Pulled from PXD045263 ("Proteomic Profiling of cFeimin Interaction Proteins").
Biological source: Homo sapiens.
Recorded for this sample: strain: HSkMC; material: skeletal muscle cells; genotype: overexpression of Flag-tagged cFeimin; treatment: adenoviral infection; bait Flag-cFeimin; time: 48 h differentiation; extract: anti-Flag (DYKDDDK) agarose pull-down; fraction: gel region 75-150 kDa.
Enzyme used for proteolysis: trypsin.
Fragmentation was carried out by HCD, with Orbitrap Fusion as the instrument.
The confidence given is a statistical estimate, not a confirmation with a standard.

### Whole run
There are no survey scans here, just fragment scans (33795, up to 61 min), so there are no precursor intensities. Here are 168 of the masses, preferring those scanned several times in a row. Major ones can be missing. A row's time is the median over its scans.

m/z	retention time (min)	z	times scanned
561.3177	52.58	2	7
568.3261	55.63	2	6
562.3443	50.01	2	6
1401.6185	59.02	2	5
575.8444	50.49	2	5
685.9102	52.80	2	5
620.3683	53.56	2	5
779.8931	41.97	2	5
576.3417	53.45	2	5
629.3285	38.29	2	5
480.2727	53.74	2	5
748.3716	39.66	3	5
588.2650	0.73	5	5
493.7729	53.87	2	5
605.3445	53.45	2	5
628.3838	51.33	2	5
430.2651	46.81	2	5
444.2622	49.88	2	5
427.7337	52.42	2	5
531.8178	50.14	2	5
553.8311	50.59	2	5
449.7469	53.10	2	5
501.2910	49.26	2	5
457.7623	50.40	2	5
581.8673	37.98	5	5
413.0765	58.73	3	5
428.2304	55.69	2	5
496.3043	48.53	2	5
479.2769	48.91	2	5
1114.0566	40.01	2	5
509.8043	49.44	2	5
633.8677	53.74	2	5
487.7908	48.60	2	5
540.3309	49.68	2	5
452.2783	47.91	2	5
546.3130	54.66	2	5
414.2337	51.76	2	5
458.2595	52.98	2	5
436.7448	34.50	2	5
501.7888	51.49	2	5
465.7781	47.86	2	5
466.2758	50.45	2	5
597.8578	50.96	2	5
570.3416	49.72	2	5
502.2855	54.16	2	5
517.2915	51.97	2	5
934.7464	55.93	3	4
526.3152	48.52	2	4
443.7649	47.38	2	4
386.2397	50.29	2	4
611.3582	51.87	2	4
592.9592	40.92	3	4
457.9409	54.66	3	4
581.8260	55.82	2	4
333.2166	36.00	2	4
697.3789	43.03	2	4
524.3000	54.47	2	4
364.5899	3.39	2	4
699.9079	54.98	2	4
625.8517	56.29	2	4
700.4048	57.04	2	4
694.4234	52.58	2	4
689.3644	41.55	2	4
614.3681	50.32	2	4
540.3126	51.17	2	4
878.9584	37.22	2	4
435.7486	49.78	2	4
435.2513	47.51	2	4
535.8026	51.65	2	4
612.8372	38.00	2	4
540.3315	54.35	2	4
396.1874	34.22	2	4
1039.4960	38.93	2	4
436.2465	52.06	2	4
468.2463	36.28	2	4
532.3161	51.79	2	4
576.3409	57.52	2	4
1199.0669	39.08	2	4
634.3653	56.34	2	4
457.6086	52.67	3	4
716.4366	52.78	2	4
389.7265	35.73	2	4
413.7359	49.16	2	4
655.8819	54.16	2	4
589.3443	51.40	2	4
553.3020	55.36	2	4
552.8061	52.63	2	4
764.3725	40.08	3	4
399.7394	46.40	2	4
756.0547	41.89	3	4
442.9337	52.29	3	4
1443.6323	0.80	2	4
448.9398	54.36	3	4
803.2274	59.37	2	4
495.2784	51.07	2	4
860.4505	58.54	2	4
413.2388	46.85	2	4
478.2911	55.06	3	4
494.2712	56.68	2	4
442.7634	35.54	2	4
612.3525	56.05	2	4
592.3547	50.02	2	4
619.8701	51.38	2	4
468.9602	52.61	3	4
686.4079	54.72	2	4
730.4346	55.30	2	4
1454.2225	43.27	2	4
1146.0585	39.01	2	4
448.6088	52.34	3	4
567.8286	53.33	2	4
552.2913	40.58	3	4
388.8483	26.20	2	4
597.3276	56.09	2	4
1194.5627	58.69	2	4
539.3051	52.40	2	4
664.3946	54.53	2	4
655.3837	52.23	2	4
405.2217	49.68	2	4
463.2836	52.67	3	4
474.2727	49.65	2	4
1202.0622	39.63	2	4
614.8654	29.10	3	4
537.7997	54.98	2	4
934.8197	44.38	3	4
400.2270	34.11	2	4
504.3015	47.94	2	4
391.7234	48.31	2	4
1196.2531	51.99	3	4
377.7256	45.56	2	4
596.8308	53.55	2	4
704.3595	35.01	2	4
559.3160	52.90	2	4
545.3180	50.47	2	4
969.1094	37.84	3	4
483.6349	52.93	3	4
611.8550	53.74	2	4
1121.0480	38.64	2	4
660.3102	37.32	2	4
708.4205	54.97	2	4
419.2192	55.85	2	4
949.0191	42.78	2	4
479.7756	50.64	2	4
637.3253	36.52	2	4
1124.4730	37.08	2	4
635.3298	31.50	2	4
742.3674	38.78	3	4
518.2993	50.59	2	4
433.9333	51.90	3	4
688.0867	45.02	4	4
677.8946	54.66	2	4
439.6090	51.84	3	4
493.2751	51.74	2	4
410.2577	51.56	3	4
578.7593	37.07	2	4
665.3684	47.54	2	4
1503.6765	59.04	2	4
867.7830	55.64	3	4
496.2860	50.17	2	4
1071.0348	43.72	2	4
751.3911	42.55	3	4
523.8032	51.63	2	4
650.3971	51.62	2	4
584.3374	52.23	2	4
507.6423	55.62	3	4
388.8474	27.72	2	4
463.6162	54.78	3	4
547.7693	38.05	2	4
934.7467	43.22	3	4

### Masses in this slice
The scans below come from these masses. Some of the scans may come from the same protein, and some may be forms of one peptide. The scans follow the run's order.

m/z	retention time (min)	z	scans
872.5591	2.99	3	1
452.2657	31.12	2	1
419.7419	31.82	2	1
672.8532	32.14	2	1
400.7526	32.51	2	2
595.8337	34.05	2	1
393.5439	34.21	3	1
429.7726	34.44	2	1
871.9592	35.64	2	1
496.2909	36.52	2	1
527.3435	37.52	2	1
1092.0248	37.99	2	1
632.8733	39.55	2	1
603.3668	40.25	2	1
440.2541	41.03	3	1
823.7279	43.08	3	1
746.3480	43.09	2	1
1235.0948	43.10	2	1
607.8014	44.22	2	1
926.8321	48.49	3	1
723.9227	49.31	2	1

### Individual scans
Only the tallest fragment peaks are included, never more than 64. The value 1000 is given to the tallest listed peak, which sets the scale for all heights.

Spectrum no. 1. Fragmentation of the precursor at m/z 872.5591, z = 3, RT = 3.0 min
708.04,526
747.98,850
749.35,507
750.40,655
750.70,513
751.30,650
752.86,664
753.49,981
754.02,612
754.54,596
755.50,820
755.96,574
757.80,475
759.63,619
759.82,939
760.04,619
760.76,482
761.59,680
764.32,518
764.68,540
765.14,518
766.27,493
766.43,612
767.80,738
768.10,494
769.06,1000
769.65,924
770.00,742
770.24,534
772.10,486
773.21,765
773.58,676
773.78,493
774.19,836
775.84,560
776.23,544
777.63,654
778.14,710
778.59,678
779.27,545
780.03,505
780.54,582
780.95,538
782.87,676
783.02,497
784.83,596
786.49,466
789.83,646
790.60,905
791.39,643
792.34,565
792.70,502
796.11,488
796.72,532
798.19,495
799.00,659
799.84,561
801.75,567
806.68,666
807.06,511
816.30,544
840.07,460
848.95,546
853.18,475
Rank 1: unassigned

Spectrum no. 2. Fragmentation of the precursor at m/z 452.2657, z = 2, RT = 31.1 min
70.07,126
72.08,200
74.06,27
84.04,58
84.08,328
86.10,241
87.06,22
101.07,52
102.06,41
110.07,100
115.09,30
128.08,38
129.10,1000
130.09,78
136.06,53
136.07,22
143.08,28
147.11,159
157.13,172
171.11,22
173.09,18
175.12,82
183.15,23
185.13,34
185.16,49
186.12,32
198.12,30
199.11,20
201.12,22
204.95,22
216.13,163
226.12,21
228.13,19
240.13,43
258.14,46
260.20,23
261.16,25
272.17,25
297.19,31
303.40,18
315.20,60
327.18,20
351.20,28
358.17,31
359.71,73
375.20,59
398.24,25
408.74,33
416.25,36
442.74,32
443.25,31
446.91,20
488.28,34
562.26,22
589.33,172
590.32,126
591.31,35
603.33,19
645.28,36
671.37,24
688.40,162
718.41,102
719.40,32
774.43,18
Rank 1: SKVTINNK (99%)
Source protein: Gem-associated protein 5 (GEMIN5, Q8TEQ6)
Annotation:
| m/z | ion |
|---|---|
| 147.11 | y1 |
| 261.16 | y2 |
| 375.20 | y3 |
| 488.28 | y4 |
| 589.33 | y5 |
| 688.40 | y6 |
| 216.13 | b2 |
| 315.20 | b3 |
| 416.25 | b4 |
| 129.10 | y1-H2O |
| 130.09 | y1-NH3 |
| 358.17 | y3-NH3 |
| 671.37 | y6-NH3 |
| 198.12 | b2-H2O |
| 199.11 | b2-NH3 |
| 297.19 | b3-H2O |
| 398.24 | b4-H2O |
| 72.08 | imm V |
| 74.06 | imm T |
| 84.08 | imm K-NH3 |
| 86.10 | imm L/I |
| 87.06 | imm N |

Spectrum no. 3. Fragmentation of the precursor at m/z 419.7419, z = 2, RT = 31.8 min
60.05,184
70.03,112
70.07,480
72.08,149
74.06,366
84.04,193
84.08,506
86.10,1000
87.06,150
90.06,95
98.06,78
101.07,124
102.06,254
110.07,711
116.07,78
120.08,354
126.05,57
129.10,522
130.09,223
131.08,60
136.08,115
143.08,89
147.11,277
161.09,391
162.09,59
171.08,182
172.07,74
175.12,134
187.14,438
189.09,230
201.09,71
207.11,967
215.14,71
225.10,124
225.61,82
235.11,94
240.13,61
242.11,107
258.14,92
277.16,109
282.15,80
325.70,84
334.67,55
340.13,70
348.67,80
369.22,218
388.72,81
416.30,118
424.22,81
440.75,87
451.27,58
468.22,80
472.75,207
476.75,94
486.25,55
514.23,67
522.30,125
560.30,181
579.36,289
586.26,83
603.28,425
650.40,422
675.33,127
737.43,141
Rank 1: TSKVFEK (90%)
Source protein: Syntaxin-binding protein 5 (STXBP5, Q5T5C0) (or a close relative)
Annotation:
| m/z | ion |
|---|---|
| 147.11 | y1 |
| 522.30 | y4 |
| 650.40 | y5 |
| 325.70 | y5++ |
| 737.43 | y6 |
| 369.22 | y6++ |
| 189.09 | b2 |
| 130.09 | y1-NH3 |
| 258.14 | y2-H2O |
| 171.08 | b2-H2O |
| 74.06 | a1 |
| 161.09 | a2 |
| 60.05 | imm S |
| 72.08 | imm V |
| 84.04 | imm E-H2O |
| 84.08 | imm K-NH3 |
| 120.08 | imm F |

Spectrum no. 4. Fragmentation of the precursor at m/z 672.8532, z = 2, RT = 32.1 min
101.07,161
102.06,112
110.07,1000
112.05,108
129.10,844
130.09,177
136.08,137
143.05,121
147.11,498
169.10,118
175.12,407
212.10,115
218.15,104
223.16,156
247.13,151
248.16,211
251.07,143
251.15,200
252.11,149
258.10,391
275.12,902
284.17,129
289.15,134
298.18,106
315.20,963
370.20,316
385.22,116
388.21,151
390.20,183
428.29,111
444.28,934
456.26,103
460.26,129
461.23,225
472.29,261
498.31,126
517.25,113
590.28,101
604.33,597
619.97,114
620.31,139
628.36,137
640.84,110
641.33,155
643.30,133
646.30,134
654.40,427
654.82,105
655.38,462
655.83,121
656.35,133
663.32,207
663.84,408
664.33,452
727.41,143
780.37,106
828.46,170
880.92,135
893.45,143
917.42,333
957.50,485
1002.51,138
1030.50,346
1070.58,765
Rank 1: HHIETGGGQLPAK (99%)
Source protein: Stalled ribosome sensor GCN1 (GCN1, Q92616)
Annotation:
| m/z | ion |
|---|---|
| 147.11 | y1 |
| 218.15 | y2 |
| 315.20 | y3 |
| 428.29 | y4 |
| 727.41 | y8 |
| 828.46 | y9 |
| 957.50 | y10 |
| 1070.58 | y11 |
| 604.33 | y12++ |
| 275.12 | b2 |
| 388.21 | b3 |
| 517.25 | b4 |
| 917.42 | b9 |
| 1030.50 | b10 |
| 129.10 | y1-H2O |
| 130.09 | y1-NH3 |
| 298.18 | y3-NH3 |
| 370.20 | b3-H2O |
| 247.13 | a2 |
| 1002.51 | a10 |
| 169.10 | int. PA |
| 223.16 | int. HI-CO |
| 251.15 | int. HI |
| 101.07 | imm Q |
| 102.06 | imm E |
| 110.07 | imm H |

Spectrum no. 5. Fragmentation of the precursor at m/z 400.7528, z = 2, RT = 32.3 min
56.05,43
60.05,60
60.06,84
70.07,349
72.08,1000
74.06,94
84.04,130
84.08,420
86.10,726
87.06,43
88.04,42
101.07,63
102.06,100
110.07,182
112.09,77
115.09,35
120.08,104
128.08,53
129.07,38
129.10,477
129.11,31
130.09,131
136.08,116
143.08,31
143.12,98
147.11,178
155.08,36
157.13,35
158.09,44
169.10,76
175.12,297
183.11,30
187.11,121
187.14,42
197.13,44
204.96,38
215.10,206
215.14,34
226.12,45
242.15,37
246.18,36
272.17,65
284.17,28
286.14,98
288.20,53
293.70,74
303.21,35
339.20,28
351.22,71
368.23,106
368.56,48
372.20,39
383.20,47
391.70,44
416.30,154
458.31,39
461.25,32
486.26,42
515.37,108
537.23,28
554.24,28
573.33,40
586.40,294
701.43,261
Rank 1: VDAVIRK (99%)
Source protein: Stalled ribosome sensor GCN1 (GCN1, Q92616)
Annotation:
| m/z | ion |
|---|---|
| 147.11 | y1 |
| 303.21 | y2 |
| 416.30 | y3 |
| 515.37 | y4 |
| 586.40 | y5 |
| 293.70 | y5++ |
| 701.43 | y6 |
| 351.22 | y6++ |
| 215.10 | b2 |
| 286.14 | b3 |
| 129.10 | y1-H2O |
| 130.09 | y1-NH3 |
| 187.11 | a2 |
| 72.08 | imm V |
| 84.08 | imm K-NH3 |
| 86.10 | imm L/I |
| 88.04 | imm D |
| 112.09 | imm R-NH3 |
| 129.11 | imm R |

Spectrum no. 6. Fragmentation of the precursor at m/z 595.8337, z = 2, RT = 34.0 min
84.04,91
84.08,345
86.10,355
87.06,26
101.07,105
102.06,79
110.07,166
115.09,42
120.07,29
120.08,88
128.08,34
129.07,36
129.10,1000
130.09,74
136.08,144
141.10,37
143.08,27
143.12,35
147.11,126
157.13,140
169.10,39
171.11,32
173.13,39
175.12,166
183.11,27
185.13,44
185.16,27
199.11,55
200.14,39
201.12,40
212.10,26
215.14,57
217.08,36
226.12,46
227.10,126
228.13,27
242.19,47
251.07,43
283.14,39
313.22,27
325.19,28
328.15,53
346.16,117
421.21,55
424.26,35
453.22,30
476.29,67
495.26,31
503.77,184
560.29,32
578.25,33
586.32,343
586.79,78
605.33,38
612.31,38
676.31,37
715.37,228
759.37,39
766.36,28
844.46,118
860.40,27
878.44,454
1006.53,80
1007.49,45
Rank 1: ALKYEPTNVR (95%)
Source protein: General transcription factor 3C polypeptide 3 (GTF3C3, Q9Y5Q9)
Annotation:
| m/z | ion |
|---|---|
| 175.12 | y1 |
| 715.37 | y6 |
| 878.44 | y7 |
| 1006.53 | y8 |
| 503.77 | y8++ |
| 185.13 | b2 |
| 313.22 | b3 |
| 476.29 | b4 |
| 605.33 | b5 |
| 495.26 | y8-NH3++ |
| 157.13 | a2 |
| 328.15 | int. EPT |
| 421.21 | int. KYE |
| 84.04 | imm E-H2O |
| 84.08 | imm K-NH3 |
| 86.10 | imm L/I |
| 87.06 | imm N |
| 102.06 | imm E |
| 136.08 | imm Y |

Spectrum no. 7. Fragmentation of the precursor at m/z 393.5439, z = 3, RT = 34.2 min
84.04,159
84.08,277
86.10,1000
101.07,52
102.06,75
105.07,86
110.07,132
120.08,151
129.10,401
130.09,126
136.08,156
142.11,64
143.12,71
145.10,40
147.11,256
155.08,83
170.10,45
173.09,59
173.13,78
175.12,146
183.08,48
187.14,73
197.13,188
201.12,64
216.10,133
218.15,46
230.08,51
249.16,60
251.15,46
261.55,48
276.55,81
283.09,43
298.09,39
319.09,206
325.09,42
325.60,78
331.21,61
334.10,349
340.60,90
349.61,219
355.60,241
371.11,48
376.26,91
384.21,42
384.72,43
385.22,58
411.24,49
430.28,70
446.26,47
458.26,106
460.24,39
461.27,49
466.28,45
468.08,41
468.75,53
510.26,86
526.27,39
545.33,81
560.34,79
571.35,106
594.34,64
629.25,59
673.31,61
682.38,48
Rank 1: ELDNLQYRK (98%)
Source protein: Serine/threonine-protein kinase TAO3 (TAOK3, Q9H2K8) (or a close relative)
Annotation:
| m/z | ion |
|---|---|
| 147.11 | y1 |
| 466.28 | y3 |
| 594.34 | y4 |
| 411.24 | y6++ |
| 468.75 | y7++ |
| 129.10 | y1-H2O |
| 130.09 | y1-NH3 |
| 460.24 | y7-NH3++ |
| 102.06 | a1 |
| 84.04 | imm E-H2O |
| 84.08 | imm K-NH3 |
| 86.10 | imm L/I |
| 101.07 | imm Q |
| 136.08 | imm Y |

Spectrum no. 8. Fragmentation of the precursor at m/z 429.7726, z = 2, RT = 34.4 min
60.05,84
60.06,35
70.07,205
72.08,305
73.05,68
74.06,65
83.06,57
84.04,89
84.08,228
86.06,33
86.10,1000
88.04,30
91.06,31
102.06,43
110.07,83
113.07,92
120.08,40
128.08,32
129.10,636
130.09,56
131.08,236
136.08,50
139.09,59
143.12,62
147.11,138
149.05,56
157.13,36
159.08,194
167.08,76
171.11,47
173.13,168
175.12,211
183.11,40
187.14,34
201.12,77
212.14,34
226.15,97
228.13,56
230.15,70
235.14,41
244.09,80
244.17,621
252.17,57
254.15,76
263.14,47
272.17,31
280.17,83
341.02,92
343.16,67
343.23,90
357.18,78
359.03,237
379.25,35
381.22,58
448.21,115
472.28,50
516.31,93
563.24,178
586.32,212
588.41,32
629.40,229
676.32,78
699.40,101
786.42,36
Rank 1: TKIEVIR (98%)
Source protein: Serine/threonine-protein kinase N2 (PKN2, Q16513)
Annotation:
| m/z | ion |
|---|---|
| 175.12 | y1 |
| 516.31 | y4 |
| 629.40 | y5 |
| 379.25 | y6++ |
| 230.15 | b2 |
| 343.23 | b3 |
| 472.28 | b4 |
| 212.14 | b2-H2O |
| 74.06 | a1 |
| 72.08 | imm V |
| 84.04 | imm E-H2O |
| 84.08 | imm K-NH3 |
| 86.10 | imm L/I |
| 102.06 | imm E |

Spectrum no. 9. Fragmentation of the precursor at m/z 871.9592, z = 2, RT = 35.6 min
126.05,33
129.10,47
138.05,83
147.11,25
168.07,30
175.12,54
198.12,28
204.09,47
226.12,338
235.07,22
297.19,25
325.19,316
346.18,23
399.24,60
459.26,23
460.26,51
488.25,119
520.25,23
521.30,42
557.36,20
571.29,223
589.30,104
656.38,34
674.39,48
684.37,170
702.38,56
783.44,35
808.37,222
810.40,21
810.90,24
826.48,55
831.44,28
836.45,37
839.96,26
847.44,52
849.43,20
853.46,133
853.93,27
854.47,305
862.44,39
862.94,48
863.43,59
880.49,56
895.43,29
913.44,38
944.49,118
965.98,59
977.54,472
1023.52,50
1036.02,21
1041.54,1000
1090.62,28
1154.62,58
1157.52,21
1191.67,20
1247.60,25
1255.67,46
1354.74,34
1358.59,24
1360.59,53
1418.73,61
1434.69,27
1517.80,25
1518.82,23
Rank 1: PQVYTIPPPKEQM[Oxidation]AK (95%)
Annotation:
| m/z | ion |
|---|---|
| 147.11 | y1 |
| 847.44 | y7 |
| 944.49 | y8 |
| 1041.54 | y9 |
| 1154.62 | y10 |
| 1255.67 | y11 |
| 1418.73 | y12 |
| 1517.80 | y13 |
| 226.12 | b2 |
| 325.19 | b3 |
| 488.25 | b4 |
| 589.30 | b5 |
| 702.38 | b6 |
| 129.10 | y1-H2O |
| 783.44 | y7-CH4SO |
| 880.49 | y8-CH4SO |
| 977.54 | y9-CH4SO |
| 1023.52 | y9-H2O |
| 1090.62 | y10-CH4SO |
| 1191.67 | y11-CH4SO |
| 1354.74 | y12-CH4SO |
| 571.29 | b5-H2O |
| 684.37 | b6-H2O |
| 198.12 | a2 |
| 297.19 | a3 |
| 460.26 | a4 |
| 674.39 | a6 |
| 839.96 | prec-CH4SO++ |

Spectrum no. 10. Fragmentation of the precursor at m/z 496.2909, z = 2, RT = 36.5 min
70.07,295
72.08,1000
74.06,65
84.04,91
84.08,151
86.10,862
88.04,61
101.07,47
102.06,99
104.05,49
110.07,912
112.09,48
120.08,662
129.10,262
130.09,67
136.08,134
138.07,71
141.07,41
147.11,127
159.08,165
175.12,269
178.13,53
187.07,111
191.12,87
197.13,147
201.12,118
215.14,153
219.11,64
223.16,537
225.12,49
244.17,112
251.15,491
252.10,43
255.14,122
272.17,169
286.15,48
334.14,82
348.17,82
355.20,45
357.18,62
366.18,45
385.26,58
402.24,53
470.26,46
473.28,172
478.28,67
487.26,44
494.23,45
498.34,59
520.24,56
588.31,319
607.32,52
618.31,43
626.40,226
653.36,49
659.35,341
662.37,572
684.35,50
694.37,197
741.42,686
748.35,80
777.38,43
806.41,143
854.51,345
Rank 1: HLDQIIPR (99%)
Source protein: Stalled ribosome sensor GCN1 (GCN1, Q92616)
Annotation:
| m/z | ion |
|---|---|
| 175.12 | y1 |
| 272.17 | y2 |
| 385.26 | y3 |
| 498.34 | y4 |
| 626.40 | y5 |
| 741.42 | y6 |
| 854.51 | y7 |
| 251.15 | b2 |
| 366.18 | b3 |
| 494.23 | b4 |
| 607.32 | b5 |
| 255.14 | y2-NH3 |
| 348.17 | b3-H2O |
| 223.16 | a2 |
| 357.18 | int. LDQ |
| 470.26 | int. LDQI |
| 70.07 | imm P |
| 84.04 | imm Q-NH3 |
| 86.10 | imm L/I |
| 88.04 | imm D |
| 101.07 | imm Q |
| 110.07 | imm H |
| 112.09 | imm R-NH3 |
Likely interfering peptide: DAFADAVQR, 2+, precursor 496.74. Ions: b2 187.07, b3 334.14, y3 402.24, y4 473.28, y5 588.31, y6 659.35, y7 806.41

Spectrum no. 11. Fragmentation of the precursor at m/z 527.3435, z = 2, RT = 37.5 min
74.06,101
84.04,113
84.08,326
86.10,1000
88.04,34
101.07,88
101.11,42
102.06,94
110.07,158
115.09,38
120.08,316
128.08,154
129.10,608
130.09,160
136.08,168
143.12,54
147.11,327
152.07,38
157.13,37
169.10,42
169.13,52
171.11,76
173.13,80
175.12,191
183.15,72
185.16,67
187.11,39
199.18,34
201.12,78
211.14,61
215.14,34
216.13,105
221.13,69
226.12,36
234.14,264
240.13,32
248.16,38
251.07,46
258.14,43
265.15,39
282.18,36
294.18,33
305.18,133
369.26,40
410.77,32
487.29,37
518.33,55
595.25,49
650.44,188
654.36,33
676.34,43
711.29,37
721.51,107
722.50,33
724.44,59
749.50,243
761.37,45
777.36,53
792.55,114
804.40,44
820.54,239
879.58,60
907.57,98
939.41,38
Rank 1: VLRLPAVASK (99%)
Source protein: Phosphoribosylformylglycinamidine synthase (PFAS, O15067)
Annotation:
| m/z | ion |
|---|---|
| 147.11 | y1 |
| 234.14 | y2 |
| 305.18 | y3 |
| 369.26 | b3 |
| 650.44 | b6 |
| 749.50 | b7 |
| 820.54 | b8 |
| 410.77 | b8++ |
| 907.57 | b9 |
| 129.10 | y1-H2O |
| 130.09 | y1-NH3 |
| 216.13 | y2-H2O |
| 185.16 | a2 |
| 721.51 | a7 |
| 792.55 | a8 |
| 879.58 | a9 |
| 518.33 | prec-H2O++ |
| 143.12 | int. AV-CO |
| 169.10 | int. PA |
| 171.11 | int. AV |
| 183.15 | int. LP-CO |
| 211.14 | int. LP |
| 240.13 | int. VAS-H2O |
| 258.14 | int. VAS |
| 282.18 | int. LPA |
| 84.08 | imm K-NH3 |
| 86.10 | imm L/I |
| 101.11 | imm K |

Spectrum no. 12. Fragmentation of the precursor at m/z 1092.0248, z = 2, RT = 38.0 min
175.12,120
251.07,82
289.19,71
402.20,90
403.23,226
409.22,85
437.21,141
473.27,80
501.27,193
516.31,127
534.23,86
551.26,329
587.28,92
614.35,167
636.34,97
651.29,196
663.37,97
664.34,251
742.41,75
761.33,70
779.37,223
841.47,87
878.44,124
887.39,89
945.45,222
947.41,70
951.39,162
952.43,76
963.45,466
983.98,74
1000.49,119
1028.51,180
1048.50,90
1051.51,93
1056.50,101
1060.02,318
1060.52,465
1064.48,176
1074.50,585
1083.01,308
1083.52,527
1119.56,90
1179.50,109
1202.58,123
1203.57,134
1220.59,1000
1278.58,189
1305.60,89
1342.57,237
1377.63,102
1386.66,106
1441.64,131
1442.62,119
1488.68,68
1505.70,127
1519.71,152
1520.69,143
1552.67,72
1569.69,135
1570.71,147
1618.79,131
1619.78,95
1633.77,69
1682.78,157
Rank 1: SEKGVIQVYDLGQDGQGM[Oxidation]SR (99%)
Source protein: Nuclear pore complex protein Nup155 (NUP155, O75694)
Annotation:
| m/z | ion |
|---|---|
| 175.12 | y1 |
| 651.29 | y6 |
| 951.39 | y9 |
| 1064.48 | y10 |
| 1179.50 | y11 |
| 1342.57 | y12 |
| 1441.64 | y13 |
| 1569.69 | y14 |
| 1682.78 | y15 |
| 983.98 | y18++ |
| 1048.50 | y19++ |
| 402.20 | b4 |
| 501.27 | b5 |
| 614.35 | b6 |
| 742.41 | b7 |
| 841.47 | b8 |
| 1119.56 | b10 |
| 887.39 | y9-CH4SO |
| 1278.58 | y12-CH4SO |
| 1377.63 | y13-CH4SO |
| 1505.70 | y14-CH4SO |
| 1552.67 | y14-NH3 |
| 636.34 | b12-H2O++ |
| 473.27 | a5 |
| 1060.02 | prec-CH4SO++ |
| 1083.01 | prec-H2O++ |
| 1083.52 | prec-NH3++ |
| 1060.52 | prec-CH4SO++ isotope |
| 1570.71 | y14 isotope |

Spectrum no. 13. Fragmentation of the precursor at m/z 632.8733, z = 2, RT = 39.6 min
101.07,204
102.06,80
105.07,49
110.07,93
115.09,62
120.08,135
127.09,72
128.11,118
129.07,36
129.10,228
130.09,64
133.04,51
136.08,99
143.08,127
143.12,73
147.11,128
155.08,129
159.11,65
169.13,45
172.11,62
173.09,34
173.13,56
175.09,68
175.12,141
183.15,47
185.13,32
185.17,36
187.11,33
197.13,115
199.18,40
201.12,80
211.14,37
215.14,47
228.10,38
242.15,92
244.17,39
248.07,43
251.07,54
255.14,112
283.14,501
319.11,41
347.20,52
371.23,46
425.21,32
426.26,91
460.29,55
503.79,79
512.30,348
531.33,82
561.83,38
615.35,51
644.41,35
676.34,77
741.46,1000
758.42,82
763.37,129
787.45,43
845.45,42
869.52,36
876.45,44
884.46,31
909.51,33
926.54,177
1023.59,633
Rank 1: AAVPGQPLALTAR (99%)
Source protein: DNA polymerase subunit gamma-1 (POLG, P54098)
Annotation:
| m/z | ion |
|---|---|
| 175.12 | y1 |
| 347.20 | y3 |
| 531.33 | y5 |
| 644.41 | y6 |
| 741.46 | y7 |
| 371.23 | y7++ |
| 869.52 | y8 |
| 926.54 | y9 |
| 1023.59 | y10 |
| 512.30 | y10++ |
| 561.83 | y11++ |
| 143.08 | b2 |
| 242.15 | b3 |
| 426.26 | y8-H2O++ |
| 909.51 | y9-NH3 |
| 503.79 | y10-NH3++ |
| 787.45 | b9-H2O |
| 115.09 | a2 |
| 127.09 | int. PG-CO |
| 155.08 | int. PG |
| 169.13 | int. VP-CO |
| 173.09 | int. TA |
| 183.15 | int. PL-CO |
| 185.13 | int. LA |
| 197.13 | int. VP |
| 211.14 | int. PL |
| 215.14 | int. LT |
| 283.14 | int. PGQ |
| 101.07 | imm Q |

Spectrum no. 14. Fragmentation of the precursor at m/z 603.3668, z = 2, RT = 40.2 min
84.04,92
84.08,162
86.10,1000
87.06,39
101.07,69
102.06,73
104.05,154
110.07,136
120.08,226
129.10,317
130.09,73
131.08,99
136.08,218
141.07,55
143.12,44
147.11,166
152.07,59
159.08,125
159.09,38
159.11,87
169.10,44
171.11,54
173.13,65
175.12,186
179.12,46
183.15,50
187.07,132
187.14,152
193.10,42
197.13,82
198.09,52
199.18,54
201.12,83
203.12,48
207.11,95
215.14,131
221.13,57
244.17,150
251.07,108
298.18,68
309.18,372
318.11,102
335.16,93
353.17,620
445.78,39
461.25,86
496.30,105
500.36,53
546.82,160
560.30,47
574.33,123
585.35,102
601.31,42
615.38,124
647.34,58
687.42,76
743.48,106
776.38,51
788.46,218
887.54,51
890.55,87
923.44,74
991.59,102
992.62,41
Rank 1: ITTFKDLVIR (99%)
Source protein: Nuclear pore complex protein Nup155 (NUP155, O75694)
Annotation:
| m/z | ion |
|---|---|
| 175.12 | y1 |
| 500.36 | y4 |
| 615.38 | y5 |
| 743.48 | y6 |
| 890.55 | y7 |
| 445.78 | y7++ |
| 991.59 | y8 |
| 496.30 | y8++ |
| 546.82 | y9++ |
| 215.14 | b2 |
| 197.13 | b2-H2O |
| 298.18 | b3-H2O |
| 187.14 | a2 |
| 84.08 | imm K-NH3 |
| 86.10 | imm L/I |
| 120.08 | imm F |

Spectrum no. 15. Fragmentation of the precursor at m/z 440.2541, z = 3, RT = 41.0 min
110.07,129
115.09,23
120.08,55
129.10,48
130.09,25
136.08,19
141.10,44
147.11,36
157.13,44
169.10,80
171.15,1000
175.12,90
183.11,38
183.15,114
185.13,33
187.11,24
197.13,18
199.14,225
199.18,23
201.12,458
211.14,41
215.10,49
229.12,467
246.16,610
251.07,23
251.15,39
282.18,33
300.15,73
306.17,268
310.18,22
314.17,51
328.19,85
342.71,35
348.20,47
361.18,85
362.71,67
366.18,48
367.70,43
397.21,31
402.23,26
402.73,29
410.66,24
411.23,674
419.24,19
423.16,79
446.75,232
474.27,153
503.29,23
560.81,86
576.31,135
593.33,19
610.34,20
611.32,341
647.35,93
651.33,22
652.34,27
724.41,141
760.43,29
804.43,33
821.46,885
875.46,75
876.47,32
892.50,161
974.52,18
Rank 1: VVDLAPLHLDAR (99%)
Source protein: General transcription factor 3C polypeptide 3 (GTF3C3, Q9Y5Q9)
Annotation:
| m/z | ion |
|---|---|
| 175.12 | y1 |
| 246.16 | y2 |
| 361.18 | y3 |
| 474.27 | y4 |
| 611.32 | y5 |
| 306.17 | y5++ |
| 724.41 | y6 |
| 362.71 | y6++ |
| 821.46 | y7 |
| 411.23 | y7++ |
| 892.50 | y8 |
| 446.75 | y8++ |
| 503.29 | y9++ |
| 560.81 | y10++ |
| 610.34 | y11++ |
| 199.14 | b2 |
| 314.17 | b3 |
| 804.43 | y7-NH3 |
| 402.23 | y7-H2O++ |
| 171.15 | a2 |
| 141.10 | int. AP-CO |
| 157.13 | int. LA-CO |
| 169.10 | int. AP |
| 183.15 | int. PL-CO |
| 185.13 | int. LA |
| 187.11 | int. VD-CO |
| 201.12 | int. DL-CO |
| 211.14 | int. PL |
| 215.10 | int. VD |
| 229.12 | int. DL |
| 251.15 | int. LH |
| 282.18 | int. LAP |
| 300.15 | int. DLA |
| 328.19 | int. VDL |
| 348.20 | int. PLH |
| 366.18 | int. HLD |
| 397.21 | int. DLAP |
| 419.24 | int. APLH |
| 576.31 | int. PLHLD |
| 647.35 | int. PLHLDA |
| 110.07 | imm H |

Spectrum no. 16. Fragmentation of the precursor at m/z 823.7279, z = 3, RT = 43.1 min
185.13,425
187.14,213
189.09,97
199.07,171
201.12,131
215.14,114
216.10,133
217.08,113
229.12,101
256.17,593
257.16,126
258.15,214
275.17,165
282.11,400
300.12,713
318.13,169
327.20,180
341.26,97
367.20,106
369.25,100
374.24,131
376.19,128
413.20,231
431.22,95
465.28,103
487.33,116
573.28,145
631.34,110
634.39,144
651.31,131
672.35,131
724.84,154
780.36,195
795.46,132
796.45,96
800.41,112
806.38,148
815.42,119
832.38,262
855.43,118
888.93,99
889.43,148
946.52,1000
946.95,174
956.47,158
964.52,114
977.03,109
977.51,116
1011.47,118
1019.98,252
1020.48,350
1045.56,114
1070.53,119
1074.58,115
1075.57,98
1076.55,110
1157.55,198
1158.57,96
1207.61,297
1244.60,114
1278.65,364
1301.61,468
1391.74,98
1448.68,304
Rank 1: DTTLFDLSQFGSSNTSHENLQK (99%)
Source protein: DNA mismatch repair protein Msh3 (MSH3, P20585)
Annotation:
| m/z | ion |
|---|---|
| 275.17 | y2 |
| 631.34 | y5 |
| 855.43 | y7 |
| 956.47 | y8 |
| 1070.53 | y9 |
| 1157.55 | y10 |
| 1244.60 | y11 |
| 1301.61 | y12 |
| 651.31 | y12++ |
| 1448.68 | y13 |
| 724.84 | y13++ |
| 832.38 | y15++ |
| 888.93 | y16++ |
| 1019.98 | y18++ |
| 217.08 | b2 |
| 318.13 | b3 |
| 431.22 | b4 |
| 806.38 | b7 |
| 257.16 | y2-H2O |
| 258.15 | y2-NH3 |
| 376.19 | y6-NH3++ |
| 780.36 | y14-NH3++ |
| 1011.47 | y18-NH3++ |
| 199.07 | b2-H2O |
| 300.12 | b3-H2O |
| 413.20 | b4-H2O |
| 189.09 | a2 |
| 187.14 | int. TL-CO |
| 201.12 | int. LS |
| 215.14 | int. TL |
| 216.10 | int. SQ |
| 229.12 | int. DL |
| 889.43 | y16++ isotope |
| 1020.48 | y18++ isotope |

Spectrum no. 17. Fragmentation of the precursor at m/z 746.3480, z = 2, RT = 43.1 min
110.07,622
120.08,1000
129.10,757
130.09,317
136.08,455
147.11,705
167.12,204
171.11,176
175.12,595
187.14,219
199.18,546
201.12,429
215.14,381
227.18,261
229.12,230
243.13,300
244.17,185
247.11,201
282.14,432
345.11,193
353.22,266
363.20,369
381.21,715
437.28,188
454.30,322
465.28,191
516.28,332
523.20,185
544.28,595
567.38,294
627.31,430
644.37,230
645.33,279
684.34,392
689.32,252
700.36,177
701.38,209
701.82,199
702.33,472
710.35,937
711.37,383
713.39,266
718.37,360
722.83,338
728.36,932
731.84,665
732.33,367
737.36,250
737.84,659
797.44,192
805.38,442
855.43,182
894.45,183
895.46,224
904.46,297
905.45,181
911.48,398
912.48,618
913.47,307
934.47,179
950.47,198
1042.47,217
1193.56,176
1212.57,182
Rank 1: not identified

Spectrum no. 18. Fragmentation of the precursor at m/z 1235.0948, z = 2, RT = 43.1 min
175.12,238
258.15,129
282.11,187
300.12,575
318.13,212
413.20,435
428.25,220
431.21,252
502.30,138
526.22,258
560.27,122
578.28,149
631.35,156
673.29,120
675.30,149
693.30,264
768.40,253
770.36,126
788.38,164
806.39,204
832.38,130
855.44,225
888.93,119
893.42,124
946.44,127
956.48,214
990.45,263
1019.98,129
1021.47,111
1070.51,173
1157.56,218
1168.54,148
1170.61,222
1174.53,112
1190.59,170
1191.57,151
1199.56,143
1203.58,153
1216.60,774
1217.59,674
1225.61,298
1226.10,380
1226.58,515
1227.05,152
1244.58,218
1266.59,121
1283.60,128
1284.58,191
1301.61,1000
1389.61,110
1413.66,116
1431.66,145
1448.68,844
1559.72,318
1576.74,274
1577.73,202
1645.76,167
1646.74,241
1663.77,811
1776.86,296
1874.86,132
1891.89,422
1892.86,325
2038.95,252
The same neutral mass as scan 16, at another charge and at about the same time. Recurring here: scan 16's y9, y10, y11, y12, y13, y15++, y16++ and y18++.
Rank 1: DTTLFDLSQFGSSNTSHENLQK (90%)
Source protein: DNA mismatch repair protein Msh3 (MSH3, P20585)
Annotation:
| m/z | ion |
|---|---|
| 502.30 | y4 |
| 631.35 | y5 |
| 768.40 | y6 |
| 855.44 | y7 |
| 956.48 | y8 |
| 1070.51 | y9 |
| 1157.56 | y10 |
| 1244.58 | y11 |
| 1301.61 | y12 |
| 1448.68 | y13 |
| 1576.74 | y14 |
| 1663.77 | y15 |
| 832.38 | y15++ |
| 1776.86 | y16 |
| 888.93 | y16++ |
| 1891.89 | y17 |
| 946.44 | y17++ |
| 2038.95 | y18 |
| 1019.98 | y18++ |
| 318.13 | b3 |
| 431.21 | b4 |
| 578.28 | b5 |
| 693.30 | b6 |
| 806.39 | b7 |
| 893.42 | b8 |
| 1021.47 | b9 |
| 1168.54 | b10 |
| 258.15 | y2-NH3 |
| 1283.60 | y12-H2O |
| 1284.58 | y12-NH3 |
| 1431.66 | y13-NH3 |
| 1559.72 | y14-NH3 |
| 1645.76 | y15-H2O |
| 1646.74 | y15-NH3 |
| 1874.86 | y17-NH3 |
| 300.12 | b3-H2O |
| 413.20 | b4-H2O |
| 560.27 | b5-H2O |
| 675.30 | b6-H2O |
| 788.38 | b7-H2O |
| 1226.10 | prec-H2O++ |
| 1226.58 | prec-NH3++ |

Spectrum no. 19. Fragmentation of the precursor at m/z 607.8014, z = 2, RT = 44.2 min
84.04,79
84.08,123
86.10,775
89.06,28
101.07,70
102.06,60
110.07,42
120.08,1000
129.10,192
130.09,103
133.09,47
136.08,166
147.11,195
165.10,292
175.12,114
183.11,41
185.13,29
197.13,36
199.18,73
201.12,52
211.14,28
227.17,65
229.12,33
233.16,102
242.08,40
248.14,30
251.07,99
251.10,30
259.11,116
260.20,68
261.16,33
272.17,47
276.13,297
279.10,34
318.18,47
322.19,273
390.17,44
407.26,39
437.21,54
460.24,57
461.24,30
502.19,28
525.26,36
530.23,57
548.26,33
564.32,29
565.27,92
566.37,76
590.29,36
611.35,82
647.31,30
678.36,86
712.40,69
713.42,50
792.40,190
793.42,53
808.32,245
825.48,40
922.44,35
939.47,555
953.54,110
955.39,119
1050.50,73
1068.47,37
Rank 1: FQFNLQDFR (99%)
Source protein: Serine/threonine-protein kinase N2 (PKN2, Q16513)
Annotation:
| m/z | ion |
|---|---|
| 175.12 | y1 |
| 322.19 | y2 |
| 437.21 | y3 |
| 565.27 | y4 |
| 678.36 | y5 |
| 792.40 | y6 |
| 939.47 | y7 |
| 276.13 | b2 |
| 922.44 | y7-NH3 |
| 461.24 | y7-H2O++ |
| 1050.50 | y8-NH3 |
| 525.26 | y8-H2O++ |
| 259.11 | b2-NH3 |
| 248.14 | a2 |
| 84.04 | imm Q-NH3 |
| 86.10 | imm L/I |
| 101.07 | imm Q |
| 120.08 | imm F |

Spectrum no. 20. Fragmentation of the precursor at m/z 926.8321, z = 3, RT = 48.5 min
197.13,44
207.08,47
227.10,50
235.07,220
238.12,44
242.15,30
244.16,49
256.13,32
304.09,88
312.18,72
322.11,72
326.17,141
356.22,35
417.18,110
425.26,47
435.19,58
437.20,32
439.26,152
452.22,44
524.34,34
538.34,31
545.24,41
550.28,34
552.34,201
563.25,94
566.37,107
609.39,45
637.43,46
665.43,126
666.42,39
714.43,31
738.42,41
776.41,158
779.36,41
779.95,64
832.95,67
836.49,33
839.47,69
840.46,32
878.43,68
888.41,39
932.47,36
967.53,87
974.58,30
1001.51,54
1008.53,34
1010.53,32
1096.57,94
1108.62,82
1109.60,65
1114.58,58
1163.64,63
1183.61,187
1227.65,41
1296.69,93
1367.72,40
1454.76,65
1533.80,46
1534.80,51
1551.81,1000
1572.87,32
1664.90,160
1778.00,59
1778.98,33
Rank 1: M[Oxidation]SSLQPVELLLPSALSEQTEALIHR (99%)
Source protein: DNA mismatch repair protein Msh3 (MSH3, P20585)
Annotation:
| m/z | ion |
|---|---|
| 312.18 | y2 |
| 425.26 | y3 |
| 538.34 | y4 |
| 609.39 | y5 |
| 738.42 | y6 |
| 839.47 | y7 |
| 967.53 | y8 |
| 1096.57 | y9 |
| 1183.61 | y10 |
| 1296.69 | y11 |
| 1367.72 | y12 |
| 1454.76 | y13 |
| 1551.81 | y14 |
| 776.41 | y14++ |
| 1664.90 | y15 |
| 832.95 | y15++ |
| 1778.00 | y16 |
| 1108.62 | y20++ |
| 235.07 | b2 |
| 322.11 | b3 |
| 435.19 | b4 |
| 563.25 | b5 |
| 888.41 | b8 |
| 1001.51 | b9 |
| 1114.58 | b10 |
| 1227.65 | b11 |
| 1533.80 | y14-H2O |
| 1534.80 | y14-NH3 |
| 1163.64 | y21-H2O++ |
| 304.09 | b3-H2O |
| 417.18 | b4-H2O |
| 545.24 | b5-H2O |
| 207.08 | a2 |
| 197.13 | int. PV |
| 238.12 | int. PSA-H2O |
| 242.15 | int. LQ |
| 256.13 | int. PSA |
| 326.17 | int. PVE |
| 356.22 | int. ELL |
| 439.26 | int. PVEL |
| 552.34 | int. PVELL |
| 665.43 | int. PVELLL |

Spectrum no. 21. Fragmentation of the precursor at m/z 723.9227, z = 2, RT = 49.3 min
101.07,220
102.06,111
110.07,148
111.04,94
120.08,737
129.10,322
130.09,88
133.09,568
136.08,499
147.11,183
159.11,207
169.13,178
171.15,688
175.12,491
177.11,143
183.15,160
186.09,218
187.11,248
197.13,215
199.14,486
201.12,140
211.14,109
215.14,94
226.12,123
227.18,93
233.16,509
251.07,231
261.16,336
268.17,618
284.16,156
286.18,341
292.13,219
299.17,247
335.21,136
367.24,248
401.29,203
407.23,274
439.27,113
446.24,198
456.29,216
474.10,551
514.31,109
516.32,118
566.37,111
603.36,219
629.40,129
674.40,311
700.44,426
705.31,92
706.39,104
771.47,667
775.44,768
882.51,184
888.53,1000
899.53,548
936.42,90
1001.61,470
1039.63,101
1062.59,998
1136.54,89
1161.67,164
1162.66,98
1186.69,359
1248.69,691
Rank 1: VVSVYQAALDLLR (99%)
Source protein: Ras-associating and dilute domain-containing protein (RADIL, Q96JH8)
Annotation:
| m/z | ion |
|---|---|
| 175.12 | y1 |
| 401.29 | y3 |
| 629.40 | y5 |
| 700.44 | y6 |
| 771.47 | y7 |
| 899.53 | y8 |
| 1062.59 | y9 |
| 1248.69 | y11 |
| 199.14 | b2 |
| 286.18 | b3 |
| 882.51 | y8-NH3 |
| 268.17 | b3-H2O |
| 367.24 | b4-H2O |
| 171.15 | a2 |
| 101.07 | imm Q |
| 136.08 | imm Y |

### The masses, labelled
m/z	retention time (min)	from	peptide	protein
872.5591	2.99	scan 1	unknown	-
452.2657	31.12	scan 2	SKVTINNK	GEMIN5
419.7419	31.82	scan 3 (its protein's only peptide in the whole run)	TSKVFEK	STXBP5 (or a close relative) (rests on one peptide)
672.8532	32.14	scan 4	HHIETGGGQLPAK	GCN1
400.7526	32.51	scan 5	VDAVIRK	GCN1
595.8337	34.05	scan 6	ALKYEPTNVR	GTF3C3
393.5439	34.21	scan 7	ELDNLQYRK	TAOK3 (or a close relative)
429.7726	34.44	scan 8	TKIEVIR	PKN2
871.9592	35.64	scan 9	PQVYTIPPPKEQM[Oxidation]AK	-
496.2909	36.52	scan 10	HLDQIIPR	GCN1
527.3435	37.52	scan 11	VLRLPAVASK	PFAS
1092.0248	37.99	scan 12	SEKGVIQVYDLGQDGQGM[Oxidation]SR	NUP155
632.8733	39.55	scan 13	AAVPGQPLALTAR	POLG
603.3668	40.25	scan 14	ITTFKDLVIR	NUP155
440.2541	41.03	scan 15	VVDLAPLHLDAR	GTF3C3
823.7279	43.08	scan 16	DTTLFDLSQFGSSNTSHENLQK	MSH3
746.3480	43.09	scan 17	unknown	-
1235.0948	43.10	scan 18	DTTLFDLSQFGSSNTSHENLQK	MSH3
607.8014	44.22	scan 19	FQFNLQDFR	PKN2
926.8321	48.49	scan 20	M[Oxidation]SSLQPVELLLPSALSEQTEALIHR	MSH3
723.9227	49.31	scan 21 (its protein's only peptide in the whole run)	VVSVYQAALDLLR	RADIL (rests on one peptide)

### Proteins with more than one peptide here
- Scans 4, 5 and 10: 3 peptides of Stalled ribosome sensor GCN1 (GCN1, Q92616). These scans cover residues 705-712, 2419-2425 and 2538-2550 of its 2671 residues.
- Scans 6 and 15: 2 peptides of General transcription factor 3C polypeptide 3 (GTF3C3, Q9Y5Q9). These scans cover residues 243-252 and 482-493 of its 886 residues.
- Scans 8 and 19: 2 peptides of Serine/threonine-protein kinase N2 (PKN2, Q16513). These scans cover residues 185-191 and 650-658 of its 984 residues.
- Scans 12 and 14: 2 peptides of Nuclear pore complex protein Nup155 (NUP155, O75694). These scans cover residues 295-314 and 820-829 of its 1391 residues.
- Scans 16, 18 and 20: 2 peptides of DNA mismatch repair protein Msh3 (MSH3, P20585). These scans cover residues 194-215 and 418-442 of its 1137 residues.